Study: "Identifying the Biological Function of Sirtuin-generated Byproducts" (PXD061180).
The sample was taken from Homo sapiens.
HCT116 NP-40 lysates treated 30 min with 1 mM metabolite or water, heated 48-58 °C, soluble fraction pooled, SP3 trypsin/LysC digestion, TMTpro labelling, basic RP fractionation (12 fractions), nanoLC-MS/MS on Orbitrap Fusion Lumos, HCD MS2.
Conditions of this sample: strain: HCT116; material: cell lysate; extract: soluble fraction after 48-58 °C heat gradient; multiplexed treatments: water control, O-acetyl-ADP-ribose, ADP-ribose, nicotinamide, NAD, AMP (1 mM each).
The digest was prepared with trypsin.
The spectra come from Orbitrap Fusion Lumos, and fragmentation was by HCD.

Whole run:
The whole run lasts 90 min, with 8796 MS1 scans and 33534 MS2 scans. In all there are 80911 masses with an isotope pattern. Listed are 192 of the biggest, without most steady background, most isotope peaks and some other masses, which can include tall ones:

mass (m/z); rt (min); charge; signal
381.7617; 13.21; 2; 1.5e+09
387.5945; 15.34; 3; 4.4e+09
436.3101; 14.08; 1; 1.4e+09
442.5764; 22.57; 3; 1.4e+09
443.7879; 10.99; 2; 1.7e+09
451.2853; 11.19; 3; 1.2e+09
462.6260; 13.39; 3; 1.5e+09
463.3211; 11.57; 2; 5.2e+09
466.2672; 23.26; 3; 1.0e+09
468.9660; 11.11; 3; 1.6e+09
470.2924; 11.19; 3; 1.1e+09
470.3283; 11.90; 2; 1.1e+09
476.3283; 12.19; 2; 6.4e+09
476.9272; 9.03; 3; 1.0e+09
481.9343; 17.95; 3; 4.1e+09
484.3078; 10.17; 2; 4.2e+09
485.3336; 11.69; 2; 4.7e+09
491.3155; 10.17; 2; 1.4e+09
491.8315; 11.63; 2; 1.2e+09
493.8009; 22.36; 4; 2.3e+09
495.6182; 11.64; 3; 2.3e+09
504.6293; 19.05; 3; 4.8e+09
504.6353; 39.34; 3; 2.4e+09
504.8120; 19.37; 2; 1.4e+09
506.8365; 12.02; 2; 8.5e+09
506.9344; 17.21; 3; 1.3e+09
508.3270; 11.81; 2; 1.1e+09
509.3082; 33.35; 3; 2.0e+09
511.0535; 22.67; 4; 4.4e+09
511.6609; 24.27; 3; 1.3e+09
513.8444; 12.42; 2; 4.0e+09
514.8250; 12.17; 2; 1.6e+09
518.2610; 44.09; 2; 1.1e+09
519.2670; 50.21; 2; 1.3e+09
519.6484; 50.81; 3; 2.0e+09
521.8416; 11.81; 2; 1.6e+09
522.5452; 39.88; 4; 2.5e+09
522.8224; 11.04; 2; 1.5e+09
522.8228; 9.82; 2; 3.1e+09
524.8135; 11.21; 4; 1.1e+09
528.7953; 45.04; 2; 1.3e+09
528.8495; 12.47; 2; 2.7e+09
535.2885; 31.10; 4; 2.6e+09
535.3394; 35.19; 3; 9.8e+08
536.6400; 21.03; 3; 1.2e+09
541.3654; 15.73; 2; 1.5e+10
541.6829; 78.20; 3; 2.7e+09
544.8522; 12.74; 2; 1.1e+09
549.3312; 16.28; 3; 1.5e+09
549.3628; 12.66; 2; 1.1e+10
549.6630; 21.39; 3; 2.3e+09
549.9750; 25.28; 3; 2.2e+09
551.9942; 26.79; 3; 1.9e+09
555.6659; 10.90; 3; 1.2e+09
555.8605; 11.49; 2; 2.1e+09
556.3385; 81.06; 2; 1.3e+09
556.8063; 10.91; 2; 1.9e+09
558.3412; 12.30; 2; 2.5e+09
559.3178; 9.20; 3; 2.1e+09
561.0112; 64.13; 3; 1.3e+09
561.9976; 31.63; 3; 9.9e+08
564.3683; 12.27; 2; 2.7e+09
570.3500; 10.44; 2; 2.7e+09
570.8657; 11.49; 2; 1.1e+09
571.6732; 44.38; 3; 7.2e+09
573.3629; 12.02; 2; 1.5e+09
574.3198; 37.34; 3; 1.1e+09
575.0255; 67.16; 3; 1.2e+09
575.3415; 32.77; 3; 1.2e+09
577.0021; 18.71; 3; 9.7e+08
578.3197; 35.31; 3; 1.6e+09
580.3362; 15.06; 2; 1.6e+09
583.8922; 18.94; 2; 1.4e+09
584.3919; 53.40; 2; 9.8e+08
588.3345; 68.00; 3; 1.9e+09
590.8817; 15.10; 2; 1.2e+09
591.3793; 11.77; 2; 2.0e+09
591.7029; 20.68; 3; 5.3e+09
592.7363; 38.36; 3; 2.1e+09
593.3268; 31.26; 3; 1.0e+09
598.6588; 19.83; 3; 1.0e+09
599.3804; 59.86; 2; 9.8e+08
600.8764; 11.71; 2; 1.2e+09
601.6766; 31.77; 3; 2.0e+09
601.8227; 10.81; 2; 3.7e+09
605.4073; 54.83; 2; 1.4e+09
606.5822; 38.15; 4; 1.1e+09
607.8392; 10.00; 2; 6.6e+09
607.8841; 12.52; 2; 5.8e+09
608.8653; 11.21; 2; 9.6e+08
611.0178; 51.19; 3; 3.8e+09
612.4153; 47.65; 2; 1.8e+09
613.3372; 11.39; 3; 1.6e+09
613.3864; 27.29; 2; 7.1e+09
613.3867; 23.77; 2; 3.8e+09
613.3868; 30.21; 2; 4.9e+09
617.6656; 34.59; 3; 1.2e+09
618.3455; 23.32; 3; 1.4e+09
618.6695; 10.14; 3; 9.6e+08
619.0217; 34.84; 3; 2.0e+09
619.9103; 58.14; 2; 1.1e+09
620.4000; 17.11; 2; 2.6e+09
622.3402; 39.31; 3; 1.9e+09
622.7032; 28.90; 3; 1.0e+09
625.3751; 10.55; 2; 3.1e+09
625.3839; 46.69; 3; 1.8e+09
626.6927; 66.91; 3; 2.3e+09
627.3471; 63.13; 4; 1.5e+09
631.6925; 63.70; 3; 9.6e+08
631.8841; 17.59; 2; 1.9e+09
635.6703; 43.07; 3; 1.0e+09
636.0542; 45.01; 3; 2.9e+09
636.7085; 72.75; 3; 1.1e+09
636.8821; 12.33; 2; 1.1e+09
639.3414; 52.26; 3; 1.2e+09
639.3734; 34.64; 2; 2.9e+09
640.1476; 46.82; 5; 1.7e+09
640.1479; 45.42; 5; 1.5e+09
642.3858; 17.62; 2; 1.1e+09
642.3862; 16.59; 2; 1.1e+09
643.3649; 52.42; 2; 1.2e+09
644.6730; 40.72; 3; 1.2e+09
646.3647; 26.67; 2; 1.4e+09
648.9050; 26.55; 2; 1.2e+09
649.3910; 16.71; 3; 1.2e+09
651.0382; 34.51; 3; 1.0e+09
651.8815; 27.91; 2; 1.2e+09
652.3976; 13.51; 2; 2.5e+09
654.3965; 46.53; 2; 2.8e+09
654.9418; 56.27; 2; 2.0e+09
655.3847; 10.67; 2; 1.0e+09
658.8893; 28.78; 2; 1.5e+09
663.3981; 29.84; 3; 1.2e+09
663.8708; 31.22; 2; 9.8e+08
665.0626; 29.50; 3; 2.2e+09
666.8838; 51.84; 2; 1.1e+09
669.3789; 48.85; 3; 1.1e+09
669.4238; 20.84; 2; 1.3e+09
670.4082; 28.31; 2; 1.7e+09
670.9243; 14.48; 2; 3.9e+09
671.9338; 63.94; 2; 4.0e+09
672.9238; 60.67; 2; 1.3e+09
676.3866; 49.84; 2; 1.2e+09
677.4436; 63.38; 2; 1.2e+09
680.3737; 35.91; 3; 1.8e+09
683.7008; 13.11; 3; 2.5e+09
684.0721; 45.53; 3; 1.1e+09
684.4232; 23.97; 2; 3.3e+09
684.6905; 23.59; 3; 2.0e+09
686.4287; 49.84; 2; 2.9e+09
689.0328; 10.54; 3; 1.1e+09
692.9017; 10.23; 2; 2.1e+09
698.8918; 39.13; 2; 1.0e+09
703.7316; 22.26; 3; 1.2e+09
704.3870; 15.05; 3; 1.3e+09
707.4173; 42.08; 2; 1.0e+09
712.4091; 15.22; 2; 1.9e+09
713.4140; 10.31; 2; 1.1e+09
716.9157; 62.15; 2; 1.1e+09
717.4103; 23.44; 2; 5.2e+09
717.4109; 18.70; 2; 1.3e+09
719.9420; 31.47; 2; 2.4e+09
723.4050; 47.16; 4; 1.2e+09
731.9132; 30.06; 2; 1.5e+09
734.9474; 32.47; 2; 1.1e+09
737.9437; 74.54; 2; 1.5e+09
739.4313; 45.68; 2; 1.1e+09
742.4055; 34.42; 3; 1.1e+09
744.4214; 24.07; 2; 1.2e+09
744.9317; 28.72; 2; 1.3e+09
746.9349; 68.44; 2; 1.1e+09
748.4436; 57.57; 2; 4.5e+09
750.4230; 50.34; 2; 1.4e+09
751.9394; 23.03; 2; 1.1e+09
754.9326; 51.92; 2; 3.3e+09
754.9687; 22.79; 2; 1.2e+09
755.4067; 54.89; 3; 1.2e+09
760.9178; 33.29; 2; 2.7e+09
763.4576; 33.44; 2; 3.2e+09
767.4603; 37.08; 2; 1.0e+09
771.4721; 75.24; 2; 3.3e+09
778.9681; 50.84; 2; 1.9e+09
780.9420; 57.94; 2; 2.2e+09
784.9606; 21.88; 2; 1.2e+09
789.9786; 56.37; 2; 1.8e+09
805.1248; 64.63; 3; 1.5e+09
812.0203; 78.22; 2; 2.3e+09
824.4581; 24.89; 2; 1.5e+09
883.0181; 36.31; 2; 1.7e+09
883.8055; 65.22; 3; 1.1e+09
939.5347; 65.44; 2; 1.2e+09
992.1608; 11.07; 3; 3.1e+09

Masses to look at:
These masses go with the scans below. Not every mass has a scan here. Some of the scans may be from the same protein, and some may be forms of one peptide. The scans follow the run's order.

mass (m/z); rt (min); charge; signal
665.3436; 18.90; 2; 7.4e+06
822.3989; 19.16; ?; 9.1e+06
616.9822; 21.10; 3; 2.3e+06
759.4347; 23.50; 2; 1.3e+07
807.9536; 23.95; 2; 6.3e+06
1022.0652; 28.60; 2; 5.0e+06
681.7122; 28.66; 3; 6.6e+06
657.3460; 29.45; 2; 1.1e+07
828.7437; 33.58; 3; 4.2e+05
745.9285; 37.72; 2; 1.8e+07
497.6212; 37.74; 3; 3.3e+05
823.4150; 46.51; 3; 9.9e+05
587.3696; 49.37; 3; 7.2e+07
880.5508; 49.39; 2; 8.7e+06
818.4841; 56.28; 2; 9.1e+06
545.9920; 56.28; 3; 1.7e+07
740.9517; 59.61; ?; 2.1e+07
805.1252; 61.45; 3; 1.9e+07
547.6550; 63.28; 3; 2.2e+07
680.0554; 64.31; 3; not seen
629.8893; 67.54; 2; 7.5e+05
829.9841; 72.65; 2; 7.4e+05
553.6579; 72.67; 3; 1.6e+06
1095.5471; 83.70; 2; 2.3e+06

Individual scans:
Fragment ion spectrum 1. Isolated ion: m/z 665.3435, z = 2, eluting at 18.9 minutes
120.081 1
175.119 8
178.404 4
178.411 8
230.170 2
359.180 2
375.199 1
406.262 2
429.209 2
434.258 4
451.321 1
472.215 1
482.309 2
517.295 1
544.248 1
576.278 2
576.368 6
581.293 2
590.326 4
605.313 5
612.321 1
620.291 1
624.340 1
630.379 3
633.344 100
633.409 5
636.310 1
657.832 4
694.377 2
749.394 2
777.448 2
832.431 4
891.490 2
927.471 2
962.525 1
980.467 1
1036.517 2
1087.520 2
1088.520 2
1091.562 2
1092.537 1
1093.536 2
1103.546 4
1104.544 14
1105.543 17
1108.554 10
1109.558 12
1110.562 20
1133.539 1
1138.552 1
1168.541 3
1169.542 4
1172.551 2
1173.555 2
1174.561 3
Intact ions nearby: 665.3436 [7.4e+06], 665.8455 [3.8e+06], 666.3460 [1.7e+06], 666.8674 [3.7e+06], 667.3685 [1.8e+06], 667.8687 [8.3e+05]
Best match: (tmtpro)-EM(ox)IFNAER
Chance of being right: 0.90
Protein: Amyloid beta precursor like protein 2 (APLP2, Q06481)
Ion assignments: [(633.344, "parent-CH4SO^2"), (175.119, "y1"), (832.431, "y7-CH4SO"), (434.258, "b1"), (630.379, "b3-CH4SO"), (694.377, "b3"), (406.262, "a1"), (777.448, "b4-CH4SO"), (1091.562, "b7-CH4SO"), (581.293, "b2"), (891.490, "b5-CH4SO"), (749.394, "y6"), (120.081, "Imm-F"), (636.310, "y5"), (375.199, "y3"), (962.525, "b6-CH4SO"), (517.295, "b2-CH4SO"), (472.215, "y4-NH3"), (1138.552, "b7-NH3")]

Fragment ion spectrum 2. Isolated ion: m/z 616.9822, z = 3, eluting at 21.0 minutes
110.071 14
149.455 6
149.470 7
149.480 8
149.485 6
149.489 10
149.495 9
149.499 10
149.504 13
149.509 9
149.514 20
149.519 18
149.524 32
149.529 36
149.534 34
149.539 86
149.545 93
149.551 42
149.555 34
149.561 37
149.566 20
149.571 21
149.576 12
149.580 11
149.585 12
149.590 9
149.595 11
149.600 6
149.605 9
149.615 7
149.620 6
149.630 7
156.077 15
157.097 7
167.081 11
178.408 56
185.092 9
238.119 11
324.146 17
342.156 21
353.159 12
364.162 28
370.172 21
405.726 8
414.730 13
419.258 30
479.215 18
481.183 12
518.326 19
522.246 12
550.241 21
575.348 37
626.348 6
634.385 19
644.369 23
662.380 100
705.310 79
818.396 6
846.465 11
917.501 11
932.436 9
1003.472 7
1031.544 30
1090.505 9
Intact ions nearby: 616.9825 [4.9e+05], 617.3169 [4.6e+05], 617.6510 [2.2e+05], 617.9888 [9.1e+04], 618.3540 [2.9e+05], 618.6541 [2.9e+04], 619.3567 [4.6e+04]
Best match: (tmtpro)-NVGSPSANIPEHWH
Chance of being right: 0.99
Protein: Suppressor of fused homolog (SUFU, Q9UMX1)
Ion assignments: [(662.380, "b4"), (705.310, "y5"), (575.348, "b3"), (419.258, "b1"), (1031.544, "b8"), (364.162, "int. PEH"), (644.369, "b4-H2O"), (370.172, "int. PSAN"), (342.156, "y2"), (550.241, "int. PEHW"), (518.326, "b2"), (634.385, "a4"), (479.215, "y3"), (324.146, "y2-H2O"), (156.077, "y1"), (110.071, "Imm-H"), (353.159, "y5^2"), (846.465, "b6"), (917.501, "b7"), (1090.505, "y9"), (932.436, "y7"), (1003.472, "y8"), (818.396, "y6")]

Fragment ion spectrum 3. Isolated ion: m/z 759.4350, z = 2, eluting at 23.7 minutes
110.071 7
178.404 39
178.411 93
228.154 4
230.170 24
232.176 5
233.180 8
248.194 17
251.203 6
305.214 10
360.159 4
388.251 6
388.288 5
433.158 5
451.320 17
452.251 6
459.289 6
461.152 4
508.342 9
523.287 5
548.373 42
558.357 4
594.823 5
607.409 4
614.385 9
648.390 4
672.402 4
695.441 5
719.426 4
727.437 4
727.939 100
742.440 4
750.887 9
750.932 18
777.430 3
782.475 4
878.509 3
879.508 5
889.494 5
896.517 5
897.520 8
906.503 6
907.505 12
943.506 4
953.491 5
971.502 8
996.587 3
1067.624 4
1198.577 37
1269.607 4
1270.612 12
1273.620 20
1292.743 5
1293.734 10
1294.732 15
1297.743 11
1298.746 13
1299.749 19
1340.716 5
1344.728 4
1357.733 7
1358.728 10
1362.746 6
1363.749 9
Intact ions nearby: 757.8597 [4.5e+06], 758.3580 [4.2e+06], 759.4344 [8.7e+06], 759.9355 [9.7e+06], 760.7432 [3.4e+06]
Best match: (tmtpro)-M(ox)AVNSFPK(tmtpro)
Chance of being right: 0.90
Protein: WW domain-containing adapter protein with coiled-coil (WAC, Q9BTA9)
Ion assignments: [(548.373, "y2"), (451.320, "y1"), (305.214, "tag ion"), (459.289, "b2-CH4SO"), (906.503, "b6-CH4SO"), (452.251, "b1"), (523.287, "b2"), (695.441, "y3"), (896.517, "y5"), (782.475, "y4"), (558.357, "b3-CH4SO"), (727.437, "parent-CH4SO^2"), (672.402, "b4-CH4SO"), (878.509, "y5-H2O")]

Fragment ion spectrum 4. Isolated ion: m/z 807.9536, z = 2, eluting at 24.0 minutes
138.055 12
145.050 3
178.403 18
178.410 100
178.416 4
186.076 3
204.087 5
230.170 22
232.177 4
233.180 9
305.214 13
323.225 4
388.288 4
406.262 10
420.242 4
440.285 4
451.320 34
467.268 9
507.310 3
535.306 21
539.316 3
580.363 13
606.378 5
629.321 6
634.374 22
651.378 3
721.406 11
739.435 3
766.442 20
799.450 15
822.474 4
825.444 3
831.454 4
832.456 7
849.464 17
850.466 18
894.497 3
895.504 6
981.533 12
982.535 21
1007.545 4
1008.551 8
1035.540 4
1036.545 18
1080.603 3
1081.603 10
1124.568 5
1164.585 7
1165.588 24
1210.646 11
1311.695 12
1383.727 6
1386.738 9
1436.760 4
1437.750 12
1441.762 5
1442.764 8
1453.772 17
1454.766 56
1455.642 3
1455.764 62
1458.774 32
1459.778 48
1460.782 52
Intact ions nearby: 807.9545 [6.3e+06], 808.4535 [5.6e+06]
Best match: (tmtpro)-TEVSQWEK(tmtpro)
Chance of being right: 0.99
Protein: WW domain-containing adapter protein with coiled-coil (WAC, Q9BTA9)
Ion assignments: [(451.320, "y1"), (634.374, "b3"), (535.306, "b2"), (766.442, "y3"), (849.464, "b5"), (305.214, "tag ion"), (580.363, "y2"), (981.533, "y5"), (721.406, "b4"), (406.262, "b1"), (1164.585, "b7"), (606.378, "a3"), (1035.540, "b6"), (831.454, "b5-H2O"), (1007.545, "a6"), (894.497, "y4"), (507.310, "a2"), (1080.603, "y6")]

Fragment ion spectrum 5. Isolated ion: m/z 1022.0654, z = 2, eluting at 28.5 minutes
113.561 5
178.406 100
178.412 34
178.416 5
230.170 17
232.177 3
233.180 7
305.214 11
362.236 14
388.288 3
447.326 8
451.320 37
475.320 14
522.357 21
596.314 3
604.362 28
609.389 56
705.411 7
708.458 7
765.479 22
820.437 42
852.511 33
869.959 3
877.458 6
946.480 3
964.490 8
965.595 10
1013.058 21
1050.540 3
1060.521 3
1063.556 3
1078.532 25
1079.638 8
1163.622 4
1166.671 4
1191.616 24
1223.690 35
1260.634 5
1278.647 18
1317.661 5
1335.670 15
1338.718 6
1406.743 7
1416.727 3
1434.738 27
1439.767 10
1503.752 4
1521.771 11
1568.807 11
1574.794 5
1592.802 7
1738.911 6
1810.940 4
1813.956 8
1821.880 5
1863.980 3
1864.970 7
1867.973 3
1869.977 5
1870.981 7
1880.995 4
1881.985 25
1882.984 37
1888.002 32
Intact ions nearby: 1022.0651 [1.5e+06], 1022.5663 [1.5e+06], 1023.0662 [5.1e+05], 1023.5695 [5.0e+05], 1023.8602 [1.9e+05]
Best match: (tmtpro)-GIETDGSNLSGVSAK(tmtpro)
Chance of being right: 0.99
Protein: Suppressor of fused homolog (SUFU, Q9UMX1)
Ion assignments: [(609.389, "y3"), (820.437, "b5"), (451.320, "y1"), (1223.690, "y10"), (852.511, "y6"), (604.362, "b3"), (1434.738, "b12"), (1078.532, "b8"), (1191.616, "b9"), (765.479, "y5"), (1013.058, "parent-H2O^2"), (522.357, "y2"), (1278.647, "b10"), (1335.670, "b11"), (475.320, "b2"), (362.236, "b1"), (1521.771, "b13"), (1568.807, "y13"), (305.214, "tag ion"), (965.595, "y7"), (1439.767, "y12"), (964.490, "b7"), (1079.638, "y8"), (447.326, "a2"), (1406.743, "a12"), (1592.802, "b14"), (708.458, "y4"), (705.411, "b4"), (877.458, "b6"), (1338.718, "y11"), (1574.794, "b14-H2O"), (1317.661, "b11-H2O"), (1260.634, "b10-H2O"), (1166.671, "y9"), (1503.752, "b13-H2O"), (1163.622, "a9"), (1060.521, "b8-H2O"), (1050.540, "a8"), (946.480, "b7-H2O"), (1416.727, "b12-H2O")]

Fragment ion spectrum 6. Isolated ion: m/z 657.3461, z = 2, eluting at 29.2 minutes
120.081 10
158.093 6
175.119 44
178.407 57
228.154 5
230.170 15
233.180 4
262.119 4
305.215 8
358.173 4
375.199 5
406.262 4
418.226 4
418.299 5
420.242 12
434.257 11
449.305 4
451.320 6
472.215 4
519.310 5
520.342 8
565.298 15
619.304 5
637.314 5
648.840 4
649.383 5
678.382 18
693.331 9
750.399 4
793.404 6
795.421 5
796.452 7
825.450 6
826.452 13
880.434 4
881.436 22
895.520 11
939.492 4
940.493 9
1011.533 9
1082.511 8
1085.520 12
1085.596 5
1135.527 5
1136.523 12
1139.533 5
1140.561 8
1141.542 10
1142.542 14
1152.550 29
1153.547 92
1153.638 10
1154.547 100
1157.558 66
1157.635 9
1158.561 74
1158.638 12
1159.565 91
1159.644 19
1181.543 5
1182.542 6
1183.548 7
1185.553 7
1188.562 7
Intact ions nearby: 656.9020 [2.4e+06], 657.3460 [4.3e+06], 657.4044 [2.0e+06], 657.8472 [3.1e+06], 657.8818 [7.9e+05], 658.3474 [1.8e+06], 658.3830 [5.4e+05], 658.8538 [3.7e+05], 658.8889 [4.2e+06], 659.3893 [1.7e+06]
Relative to scan 1, this peptide measures about 15.99 Da lighter. Shared peaks include that scan's b1, y1 and y3. Moved by the same mass: scan 1's b2 to 565.298, b3 to 678.382.
Best match: (tmtpro)-EMIFNAER
Chance of being right: 0.90
Protein: Amyloid beta precursor like protein 2 (APLP2, Q06481)
Ion assignments: [(175.119, "y1"), (678.382, "b3"), (565.298, "b2"), (434.257, "b1"), (120.081, "Imm-F"), (305.215, "tag ion"), (158.093, "y1-NH3"), (825.450, "b4"), (375.199, "y3"), (880.434, "y7"), (939.492, "b5"), (472.215, "y4-NH3"), (406.262, "a1"), (358.173, "y3-NH3")]

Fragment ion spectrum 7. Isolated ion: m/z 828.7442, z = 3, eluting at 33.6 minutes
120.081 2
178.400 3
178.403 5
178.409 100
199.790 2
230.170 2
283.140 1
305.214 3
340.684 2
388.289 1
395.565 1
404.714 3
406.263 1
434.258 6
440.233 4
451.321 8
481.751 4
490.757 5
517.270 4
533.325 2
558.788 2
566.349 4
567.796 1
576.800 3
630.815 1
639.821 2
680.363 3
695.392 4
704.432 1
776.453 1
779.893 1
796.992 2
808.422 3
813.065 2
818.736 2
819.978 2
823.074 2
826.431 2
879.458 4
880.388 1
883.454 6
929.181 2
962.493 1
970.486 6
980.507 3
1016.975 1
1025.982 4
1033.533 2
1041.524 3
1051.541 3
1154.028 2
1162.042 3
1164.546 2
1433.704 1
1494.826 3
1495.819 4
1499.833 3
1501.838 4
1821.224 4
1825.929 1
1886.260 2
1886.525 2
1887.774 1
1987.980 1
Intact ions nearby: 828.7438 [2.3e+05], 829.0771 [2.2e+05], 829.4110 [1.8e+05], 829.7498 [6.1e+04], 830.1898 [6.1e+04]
Best match: (tmtpro)-EVM(ox)QATATSGFASGMEDK(tmtpro)
Chance of being right: 0.99
Protein: WW domain-containing adapter protein with coiled-coil (WAC, Q9BTA9)
Ion assignments: [(451.321, "y1"), (970.486, "y6"), (883.454, "y5"), (434.258, "b1"), (566.349, "y2"), (695.392, "y3"), (879.458, "b5"), (305.214, "tag ion"), (808.422, "b4"), (680.363, "b3"), (404.714, "y4-H2O^2"), (1041.524, "y7"), (1051.541, "b7"), (980.507, "b6"), (826.431, "y4"), (823.074, "parent-NH3^3"), (120.081, "Imm-F"), (533.325, "b2"), (1033.533, "b7-H2O"), (1433.704, "y11"), (406.263, "a1"), (962.493, "b6-H2O")]

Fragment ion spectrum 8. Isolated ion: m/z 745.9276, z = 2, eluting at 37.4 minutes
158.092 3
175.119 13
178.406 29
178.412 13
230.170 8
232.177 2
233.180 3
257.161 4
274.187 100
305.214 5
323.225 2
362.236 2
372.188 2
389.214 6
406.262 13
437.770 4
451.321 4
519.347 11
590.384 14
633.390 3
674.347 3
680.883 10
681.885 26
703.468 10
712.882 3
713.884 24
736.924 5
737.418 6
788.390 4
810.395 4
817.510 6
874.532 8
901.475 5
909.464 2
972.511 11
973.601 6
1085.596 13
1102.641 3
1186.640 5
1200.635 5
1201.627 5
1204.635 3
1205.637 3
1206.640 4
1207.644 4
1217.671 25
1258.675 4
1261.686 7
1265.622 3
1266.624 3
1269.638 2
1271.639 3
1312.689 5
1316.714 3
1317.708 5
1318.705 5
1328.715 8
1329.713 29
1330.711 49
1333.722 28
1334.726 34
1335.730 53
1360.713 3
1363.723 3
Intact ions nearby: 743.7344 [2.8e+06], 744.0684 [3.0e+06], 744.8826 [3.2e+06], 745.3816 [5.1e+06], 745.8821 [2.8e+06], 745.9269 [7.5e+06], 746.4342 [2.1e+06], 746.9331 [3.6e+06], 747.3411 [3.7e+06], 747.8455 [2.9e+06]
Best match: (tmtpro)-TIALNGVEDVR
Chance of being right: 0.99
Protein: Mitochondrial import inner membrane translocase subunit TIM50 (TIMM50, Q3ZCQ8)
Ion assignments: [(274.187, "y2"), (1217.671, "b9"), (590.384, "b3"), (406.262, "b1"), (175.119, "y1"), (1085.596, "y10"), (972.511, "y9"), (519.347, "b2"), (703.468, "b4"), (874.532, "b6"), (817.510, "b5"), (737.418, "parent-NH3^2"), (973.601, "b7"), (389.214, "y3"), (305.214, "tag ion"), (736.924, "parent-H2O^2"), (901.475, "y8"), (1200.635, "b9-NH3"), (788.390, "y7"), (257.161, "y2-NH3"), (674.347, "y6"), (158.092, "y1-NH3"), (1102.641, "b8"), (372.188, "y3-NH3")]

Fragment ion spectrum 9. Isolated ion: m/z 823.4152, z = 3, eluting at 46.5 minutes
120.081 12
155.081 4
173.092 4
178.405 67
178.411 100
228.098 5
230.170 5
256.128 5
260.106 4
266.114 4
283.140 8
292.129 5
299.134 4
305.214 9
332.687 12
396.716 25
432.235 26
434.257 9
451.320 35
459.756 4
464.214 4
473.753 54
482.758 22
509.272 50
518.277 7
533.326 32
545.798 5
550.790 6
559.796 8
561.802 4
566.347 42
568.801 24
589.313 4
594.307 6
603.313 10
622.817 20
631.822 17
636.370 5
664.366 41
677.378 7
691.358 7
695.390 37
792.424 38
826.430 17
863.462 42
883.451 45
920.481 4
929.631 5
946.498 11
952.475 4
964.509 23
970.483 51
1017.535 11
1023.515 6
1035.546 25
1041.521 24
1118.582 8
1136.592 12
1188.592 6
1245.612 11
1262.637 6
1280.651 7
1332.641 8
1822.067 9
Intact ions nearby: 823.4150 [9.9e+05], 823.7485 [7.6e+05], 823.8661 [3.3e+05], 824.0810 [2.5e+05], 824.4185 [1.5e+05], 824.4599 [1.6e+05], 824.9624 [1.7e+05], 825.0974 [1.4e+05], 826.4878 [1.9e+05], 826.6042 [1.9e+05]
Relative to scan 7, this peptide measures about 15.99 Da lighter. The peaks in common include scan 7's b2, y1, y2, y3, y4, y5, y6 and y7. Moved by the same mass: scan 7's b3 to 664.366, b4 to 792.424, b5 to 863.462, b6 to 964.509, b7 to 1035.546.
Best match: (tmtpro)-EVMQATATSGFASGMEDK(tmtpro)
Chance of being right: 0.99
Protein: WW domain-containing adapter protein with coiled-coil (WAC, Q9BTA9)
Ion assignments: [(970.483, "y6"), (883.451, "y5"), (863.462, "b5"), (566.347, "y2"), (664.366, "b3"), (792.424, "b4"), (695.390, "y3"), (451.320, "y1"), (533.326, "b2"), (1035.546, "b7"), (1041.521, "y7"), (964.509, "b6"), (826.430, "y4"), (120.081, "Imm-F"), (1136.592, "b8"), (1245.612, "y9"), (1017.535, "b7-H2O"), (946.498, "b6-H2O"), (434.257, "b1"), (305.214, "tag ion"), (1332.641, "y10"), (1118.582, "b8-H2O"), (677.378, "y3-H2O"), (1280.651, "b10"), (1188.592, "y8"), (1023.515, "y7-H2O"), (1262.637, "b10-H2O"), (292.129, "int. SGF"), (636.370, "a3"), (260.106, "int. MQ"), (155.081, "int. AT-H2O"), (173.092, "int. AT"), (952.475, "y6-H2O")]

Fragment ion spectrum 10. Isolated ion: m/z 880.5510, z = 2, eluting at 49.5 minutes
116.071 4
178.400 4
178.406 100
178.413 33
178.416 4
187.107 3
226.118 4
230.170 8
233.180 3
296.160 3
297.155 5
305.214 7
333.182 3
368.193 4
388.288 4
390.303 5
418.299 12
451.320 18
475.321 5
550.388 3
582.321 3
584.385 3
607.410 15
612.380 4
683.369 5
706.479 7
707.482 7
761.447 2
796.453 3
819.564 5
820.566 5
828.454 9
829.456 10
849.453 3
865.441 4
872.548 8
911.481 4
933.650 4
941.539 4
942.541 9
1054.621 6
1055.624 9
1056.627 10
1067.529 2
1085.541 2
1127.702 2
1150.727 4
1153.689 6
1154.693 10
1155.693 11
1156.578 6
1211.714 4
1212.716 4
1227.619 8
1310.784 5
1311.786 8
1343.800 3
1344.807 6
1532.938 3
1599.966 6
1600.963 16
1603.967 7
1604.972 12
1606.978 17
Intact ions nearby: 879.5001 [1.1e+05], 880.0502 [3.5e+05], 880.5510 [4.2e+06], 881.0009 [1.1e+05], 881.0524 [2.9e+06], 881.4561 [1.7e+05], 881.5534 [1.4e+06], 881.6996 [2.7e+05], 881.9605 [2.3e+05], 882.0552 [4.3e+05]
Best match: (tmtpro)-LGHTDILVGVK(tmtpro)
Chance of being right: 0.99
Protein: Exosome complex component RRP42 (EXOSC7, Q15024)
Ion assignments: [(451.320, "y1"), (607.410, "y3"), (418.299, "b1"), (828.454, "b5"), (305.214, "tag ion"), (706.479, "y4"), (1054.621, "b7"), (1153.689, "b8"), (390.303, "a1"), (475.321, "b2"), (819.564, "y5"), (612.380, "b3"), (941.539, "b6"), (584.385, "a3"), (550.388, "y2")]

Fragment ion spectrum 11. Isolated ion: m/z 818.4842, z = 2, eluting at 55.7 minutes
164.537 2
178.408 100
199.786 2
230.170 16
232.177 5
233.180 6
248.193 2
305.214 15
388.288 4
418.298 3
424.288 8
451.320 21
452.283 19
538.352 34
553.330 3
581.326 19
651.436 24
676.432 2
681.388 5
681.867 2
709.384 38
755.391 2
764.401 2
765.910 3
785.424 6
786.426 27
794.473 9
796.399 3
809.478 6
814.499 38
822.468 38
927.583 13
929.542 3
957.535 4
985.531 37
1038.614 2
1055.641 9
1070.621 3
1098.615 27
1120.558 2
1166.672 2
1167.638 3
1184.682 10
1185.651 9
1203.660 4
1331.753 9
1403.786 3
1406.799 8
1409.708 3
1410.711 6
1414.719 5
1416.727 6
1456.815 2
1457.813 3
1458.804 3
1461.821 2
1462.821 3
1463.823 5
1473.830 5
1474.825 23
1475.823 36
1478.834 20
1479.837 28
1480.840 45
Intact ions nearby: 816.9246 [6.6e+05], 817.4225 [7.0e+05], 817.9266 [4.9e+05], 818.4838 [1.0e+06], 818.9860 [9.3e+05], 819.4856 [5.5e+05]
Best match: (tmtpro)-FEQIYLSK(tmtpro)
Chance of being right: 0.99
Protein: DNA-directed RNA polymerase II subunit RPB2 (POLR2B, P30876)
Ion assignments: [(709.384, "b3"), (814.499, "y4"), (822.468, "b4"), (985.531, "b5"), (538.352, "y2"), (1098.615, "b6"), (651.436, "y3"), (451.320, "y1"), (452.283, "b1"), (581.326, "b2"), (305.214, "tag ion"), (927.583, "y5"), (1184.682, "y7"), (1185.651, "b7"), (1055.641, "y6"), (794.473, "a4"), (424.288, "a1"), (809.478, "parent-H2O^2"), (681.388, "a3"), (957.535, "a5"), (553.330, "a2"), (1070.621, "a6"), (1167.638, "b7-H2O"), (1166.672, "y7-H2O"), (1038.614, "y6-NH3")]

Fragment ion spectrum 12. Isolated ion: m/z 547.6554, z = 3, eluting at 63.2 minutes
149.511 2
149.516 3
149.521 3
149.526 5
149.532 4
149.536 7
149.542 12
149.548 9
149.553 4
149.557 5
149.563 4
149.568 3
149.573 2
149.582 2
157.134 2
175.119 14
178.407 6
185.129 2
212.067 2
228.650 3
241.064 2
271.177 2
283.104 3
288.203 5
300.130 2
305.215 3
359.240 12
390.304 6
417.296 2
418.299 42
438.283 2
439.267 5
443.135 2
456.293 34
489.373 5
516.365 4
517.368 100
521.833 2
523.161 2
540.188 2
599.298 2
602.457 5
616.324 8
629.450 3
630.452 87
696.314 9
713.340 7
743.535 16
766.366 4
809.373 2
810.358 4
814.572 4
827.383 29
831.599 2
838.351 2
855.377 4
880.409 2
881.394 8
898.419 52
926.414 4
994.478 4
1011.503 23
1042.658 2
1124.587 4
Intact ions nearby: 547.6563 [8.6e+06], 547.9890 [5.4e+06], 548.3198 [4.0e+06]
Best match: (tmtpro)-LVILANN(-nh3)C(cam)PALR
Chance of being right: 0.75
Alternative assignments: none of these (0.25)
Protein: Large ribosomal subunit protein eL30 (RPL30, P62888), if the peptide is right
Ion assignments: [(517.368, "b2"), (630.452, "b3"), (898.419, "y8"), (418.299, "b1"), (456.293, "y4"), (827.383, "y7"), (1011.503, "y9"), (743.535, "b4"), (175.119, "y1"), (359.240, "y3"), (696.314, "y6-NH3"), (616.324, "y5"), (881.394, "y8-NH3"), (713.340, "y6"), (390.304, "a1"), (489.373, "a2"), (439.267, "y4-NH3"), (602.457, "a3"), (288.203, "y2"), (810.358, "y7-NH3"), (1124.587, "y10"), (994.478, "y9-NH3"), (814.572, "b5"), (228.650, "y4^2"), (283.104, "int. ANN(-nh3)"), (305.215, "tag ion"), (157.134, "int. LA-CO"), (271.177, "y2-NH3"), (599.298, "y5-NH3"), (438.283, "y4-H2O"), (212.067, "int. NN(-nh3)"), (185.129, "int. LA"), (443.135, "int. ANN(-nh3)C(cam)")]

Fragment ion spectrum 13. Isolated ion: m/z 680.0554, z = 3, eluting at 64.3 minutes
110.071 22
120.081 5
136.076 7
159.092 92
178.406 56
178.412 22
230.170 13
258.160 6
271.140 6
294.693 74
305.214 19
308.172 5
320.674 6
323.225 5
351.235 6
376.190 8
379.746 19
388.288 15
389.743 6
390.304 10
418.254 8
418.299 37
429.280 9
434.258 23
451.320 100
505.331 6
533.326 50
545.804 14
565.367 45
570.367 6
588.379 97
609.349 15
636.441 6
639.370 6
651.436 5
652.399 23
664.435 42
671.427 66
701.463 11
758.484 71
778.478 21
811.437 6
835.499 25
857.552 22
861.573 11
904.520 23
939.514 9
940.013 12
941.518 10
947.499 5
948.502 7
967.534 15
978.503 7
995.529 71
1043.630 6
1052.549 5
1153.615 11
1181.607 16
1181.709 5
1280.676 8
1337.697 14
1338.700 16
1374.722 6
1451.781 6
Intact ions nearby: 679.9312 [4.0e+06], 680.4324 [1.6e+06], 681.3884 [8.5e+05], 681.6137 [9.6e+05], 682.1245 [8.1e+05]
Best match: (tmtpro)-IFVNGC(cam)WVGIHK(tmtpro)
Chance of being right: 0.99
Protein: DNA-directed RNA polymerase II subunit RPB2 (POLR2B, P30876)
Ion assignments: [(451.320, "y1"), (588.379, "y2"), (159.092, "Imm-W"), (294.693, "y2^2"), (995.529, "b6"), (758.484, "y4"), (565.367, "b2"), (664.435, "b3"), (418.299, "b1"), (835.499, "b5"), (110.071, "Imm-H"), (857.552, "y5"), (778.478, "b4"), (305.214, "tag ion"), (379.746, "y4^2"), (1181.607, "b7"), (1338.700, "b9 13C"), (967.534, "a6"), (1337.697, "b9"), (701.463, "y3"), (1153.615, "a7"), (390.304, "a1"), (429.280, "y5^2"), (1280.676, "b8"), (978.503, "b6-NH3"), (1043.630, "y6"), (271.140, "int. VNG"), (1374.722, "y9"), (570.367, "y2-H2O"), (636.441, "a3"), (351.235, "y3^2"), (308.172, "int. GIH"), (120.081, "Imm-F")]

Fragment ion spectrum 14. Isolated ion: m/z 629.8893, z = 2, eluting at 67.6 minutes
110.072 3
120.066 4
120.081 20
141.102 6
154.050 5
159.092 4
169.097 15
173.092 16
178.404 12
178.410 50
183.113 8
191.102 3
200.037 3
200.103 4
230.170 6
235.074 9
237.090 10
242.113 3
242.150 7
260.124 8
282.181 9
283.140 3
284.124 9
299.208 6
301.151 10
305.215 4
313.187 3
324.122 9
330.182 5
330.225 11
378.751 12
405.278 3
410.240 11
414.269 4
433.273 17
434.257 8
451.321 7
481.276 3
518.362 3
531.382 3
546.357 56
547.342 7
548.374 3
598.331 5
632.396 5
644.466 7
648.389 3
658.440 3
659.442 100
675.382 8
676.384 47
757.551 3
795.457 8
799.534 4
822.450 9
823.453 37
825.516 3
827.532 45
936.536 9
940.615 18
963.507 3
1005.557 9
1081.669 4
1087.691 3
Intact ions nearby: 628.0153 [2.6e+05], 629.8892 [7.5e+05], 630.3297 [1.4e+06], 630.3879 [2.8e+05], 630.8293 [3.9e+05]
Best match: (tmtpro)-QLLPALQAT
Chance of being right: 0.99
Protein: WW domain-containing adapter protein with coiled-coil (WAC, Q9BTA9)
Ion assignments: [(659.442, "b3"), (546.357, "b2"), (827.532, "b5"), (940.615, "b6"), (433.273, "b1"), (173.092, "y2-H2O"), (410.240, "int. PALQ"), (301.151, "y3-H2O"), (282.181, "int. LPA"), (799.534, "a5"), (120.066, "y1"), (305.215, "tag ion"), (518.362, "a2"), (191.102, "y2"), (481.276, "int. PALQA"), (405.278, "a1"), (313.187, "int. ALQ")]

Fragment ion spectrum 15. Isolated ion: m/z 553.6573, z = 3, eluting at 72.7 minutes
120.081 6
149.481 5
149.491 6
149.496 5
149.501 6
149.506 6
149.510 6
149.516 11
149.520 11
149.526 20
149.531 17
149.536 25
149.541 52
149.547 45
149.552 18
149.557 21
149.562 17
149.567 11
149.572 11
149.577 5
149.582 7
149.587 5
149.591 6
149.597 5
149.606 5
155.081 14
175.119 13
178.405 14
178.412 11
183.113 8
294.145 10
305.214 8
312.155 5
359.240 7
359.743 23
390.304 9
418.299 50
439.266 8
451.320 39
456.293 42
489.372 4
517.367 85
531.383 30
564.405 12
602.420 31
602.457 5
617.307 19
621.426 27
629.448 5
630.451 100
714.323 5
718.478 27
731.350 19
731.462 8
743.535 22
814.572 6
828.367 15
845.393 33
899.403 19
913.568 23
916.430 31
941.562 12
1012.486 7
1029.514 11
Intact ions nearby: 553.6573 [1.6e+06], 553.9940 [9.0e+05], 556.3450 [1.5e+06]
Best match: (tmtpro)-LVILANN(deam)C(cam)PALR
Chance of being right: 0.98
Protein: Large ribosomal subunit protein eL30 (RPL30, P62888)
Ion assignments: [(630.451, "b3"), (517.367, "b2"), (418.299, "b1"), (456.293, "y4"), (845.393, "y7"), (916.430, "y8"), (743.535, "b4"), (899.403, "y8-NH3"), (731.350, "y6"), (828.367, "y7-NH3"), (175.119, "y1"), (1029.514, "y9"), (390.304, "a1"), (305.214, "tag ion"), (439.266, "y4-NH3"), (1012.486, "y9-NH3"), (359.240, "y3"), (814.572, "b5"), (714.323, "y6-NH3"), (602.457, "a3"), (489.372, "a2")]

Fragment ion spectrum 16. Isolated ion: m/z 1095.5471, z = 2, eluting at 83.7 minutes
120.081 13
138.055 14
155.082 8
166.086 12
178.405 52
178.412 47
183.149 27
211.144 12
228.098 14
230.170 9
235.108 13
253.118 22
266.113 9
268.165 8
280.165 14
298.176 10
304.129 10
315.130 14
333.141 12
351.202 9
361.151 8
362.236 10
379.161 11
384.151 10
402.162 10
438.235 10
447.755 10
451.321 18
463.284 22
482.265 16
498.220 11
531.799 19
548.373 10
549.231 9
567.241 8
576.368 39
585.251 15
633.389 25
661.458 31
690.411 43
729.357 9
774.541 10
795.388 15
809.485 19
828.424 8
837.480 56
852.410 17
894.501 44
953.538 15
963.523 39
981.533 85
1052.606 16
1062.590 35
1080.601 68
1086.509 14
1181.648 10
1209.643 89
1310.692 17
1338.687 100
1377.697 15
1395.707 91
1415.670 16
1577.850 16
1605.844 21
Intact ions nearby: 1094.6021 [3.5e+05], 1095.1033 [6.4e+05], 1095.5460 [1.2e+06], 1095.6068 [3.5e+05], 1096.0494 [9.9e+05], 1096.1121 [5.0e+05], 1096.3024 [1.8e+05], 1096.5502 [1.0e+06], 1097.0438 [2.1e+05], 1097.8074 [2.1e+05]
Best match: (tmtpro)-GTLGGFGSVEEGPLSTGSSF
Chance of being right: 0.99
Protein: 17S U2 SnRNP complex component HTATSF1 (HTATSF1, O43719)
Ion assignments: [(1338.687, "b11"), (1395.707, "b12"), (1209.643, "b10"), (981.533, "b8"), (1080.601, "b9"), (837.480, "b6"), (894.501, "b7"), (690.411, "b5"), (576.368, "b3"), (963.523, "b8-H2O"), (1062.590, "b9-H2O"), (183.149, "int. PL-CO"), (633.389, "b4"), (463.284, "b2"), (253.118, "y2"), (1605.844, "b14"), (809.485, "a6"), (852.410, "y9"), (1310.692, "a11"), (1577.850, "a14"), (1052.606, "a9"), (795.388, "y8"), (953.538, "a8"), (585.251, "y6"), (1377.697, "b12-H2O"), (280.165, "int. PLS-H2O"), (235.108, "y2-H2O"), (120.081, "Imm-F"), (166.086, "y1"), (333.141, "int. STGS"), (211.144, "int. PL"), (498.220, "y5"), (379.161, "y4-H2O"), (548.373, "a3"), (298.176, "int. PLS"), (362.236, "b1"), (1181.648, "a10"), (268.165, "int. GPL"), (155.082, "int. GP"), (567.241, "y6-H2O")]

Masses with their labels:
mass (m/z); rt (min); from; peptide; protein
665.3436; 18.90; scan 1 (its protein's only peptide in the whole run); (tmtpro)-EM(ox)IFNAER; APLP2 (rests on one peptide)
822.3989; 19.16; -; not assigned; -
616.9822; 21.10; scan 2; (tmtpro)-NVGSPSANIPEHWH; SUFU
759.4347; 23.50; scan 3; (tmtpro)-M(ox)AVNSFPK(tmtpro); WAC
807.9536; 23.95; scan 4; (tmtpro)-TEVSQWEK(tmtpro); WAC
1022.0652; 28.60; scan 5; (tmtpro)-GIETDGSNLSGVSAK(tmtpro); SUFU
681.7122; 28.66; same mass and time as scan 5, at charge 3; (tmtpro)-GIETDGSNLSGVSAK(tmtpro); SUFU
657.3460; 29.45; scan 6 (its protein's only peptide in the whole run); (tmtpro)-EMIFNAER; APLP2 (rests on one peptide)
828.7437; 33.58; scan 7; (tmtpro)-EVM(ox)QATATSGFASGMEDK(tmtpro); WAC
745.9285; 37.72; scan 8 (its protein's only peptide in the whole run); (tmtpro)-TIALNGVEDVR; TIMM50 (rests on one peptide)
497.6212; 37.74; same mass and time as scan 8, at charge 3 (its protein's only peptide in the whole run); (tmtpro)-TIALNGVEDVR; TIMM50 (rests on one peptide)
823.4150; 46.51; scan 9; (tmtpro)-EVMQATATSGFASGMEDK(tmtpro); WAC
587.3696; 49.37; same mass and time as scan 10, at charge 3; (tmtpro)-LGHTDILVGVK(tmtpro); EXOSC7
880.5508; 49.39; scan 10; (tmtpro)-LGHTDILVGVK(tmtpro); EXOSC7
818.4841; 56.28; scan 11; (tmtpro)-FEQIYLSK(tmtpro); POLR2B
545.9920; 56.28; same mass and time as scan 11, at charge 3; (tmtpro)-FEQIYLSK(tmtpro); POLR2B
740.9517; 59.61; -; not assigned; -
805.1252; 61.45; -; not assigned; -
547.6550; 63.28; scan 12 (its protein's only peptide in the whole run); (tmtpro)-LVILANN(-nh3)C(cam)PALR (uncertain); RPL30, if the peptide is right (rests on one peptide)
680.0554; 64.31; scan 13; (tmtpro)-IFVNGC(cam)WVGIHK(tmtpro); POLR2B
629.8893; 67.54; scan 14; (tmtpro)-QLLPALQAT; WAC
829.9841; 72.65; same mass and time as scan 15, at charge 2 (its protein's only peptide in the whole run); (tmtpro)-LVILANN(deam)C(cam)PALR; RPL30 (rests on one peptide)
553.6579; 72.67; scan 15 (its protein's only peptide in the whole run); (tmtpro)-LVILANN(deam)C(cam)PALR; RPL30 (rests on one peptide)
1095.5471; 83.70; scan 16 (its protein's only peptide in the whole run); (tmtpro)-GTLGGFGSVEEGPLSTGSSF; HTATSF1 (rests on one peptide)

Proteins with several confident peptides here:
- Scans 2 and 5: 2 peptides of Suppressor of fused homolog (SUFU, Q9UMX1). These scans cover residues 76-89 and 258-272 of its 484 residues.
- Scans 3, 4, 7, 9 and 14: 4 peptides of WW domain-containing adapter protein with coiled-coil (WAC, Q9BTA9). These scans cover residues 152-159, 176-183, 190-207 and 365-373 of its 647 residues.
- Scans 11 and 13: 2 peptides of DNA-directed RNA polymerase II subunit RPB2 (POLR2B, P30876). These scans cover residues 88-95 and 567-578 of its 1174 residues.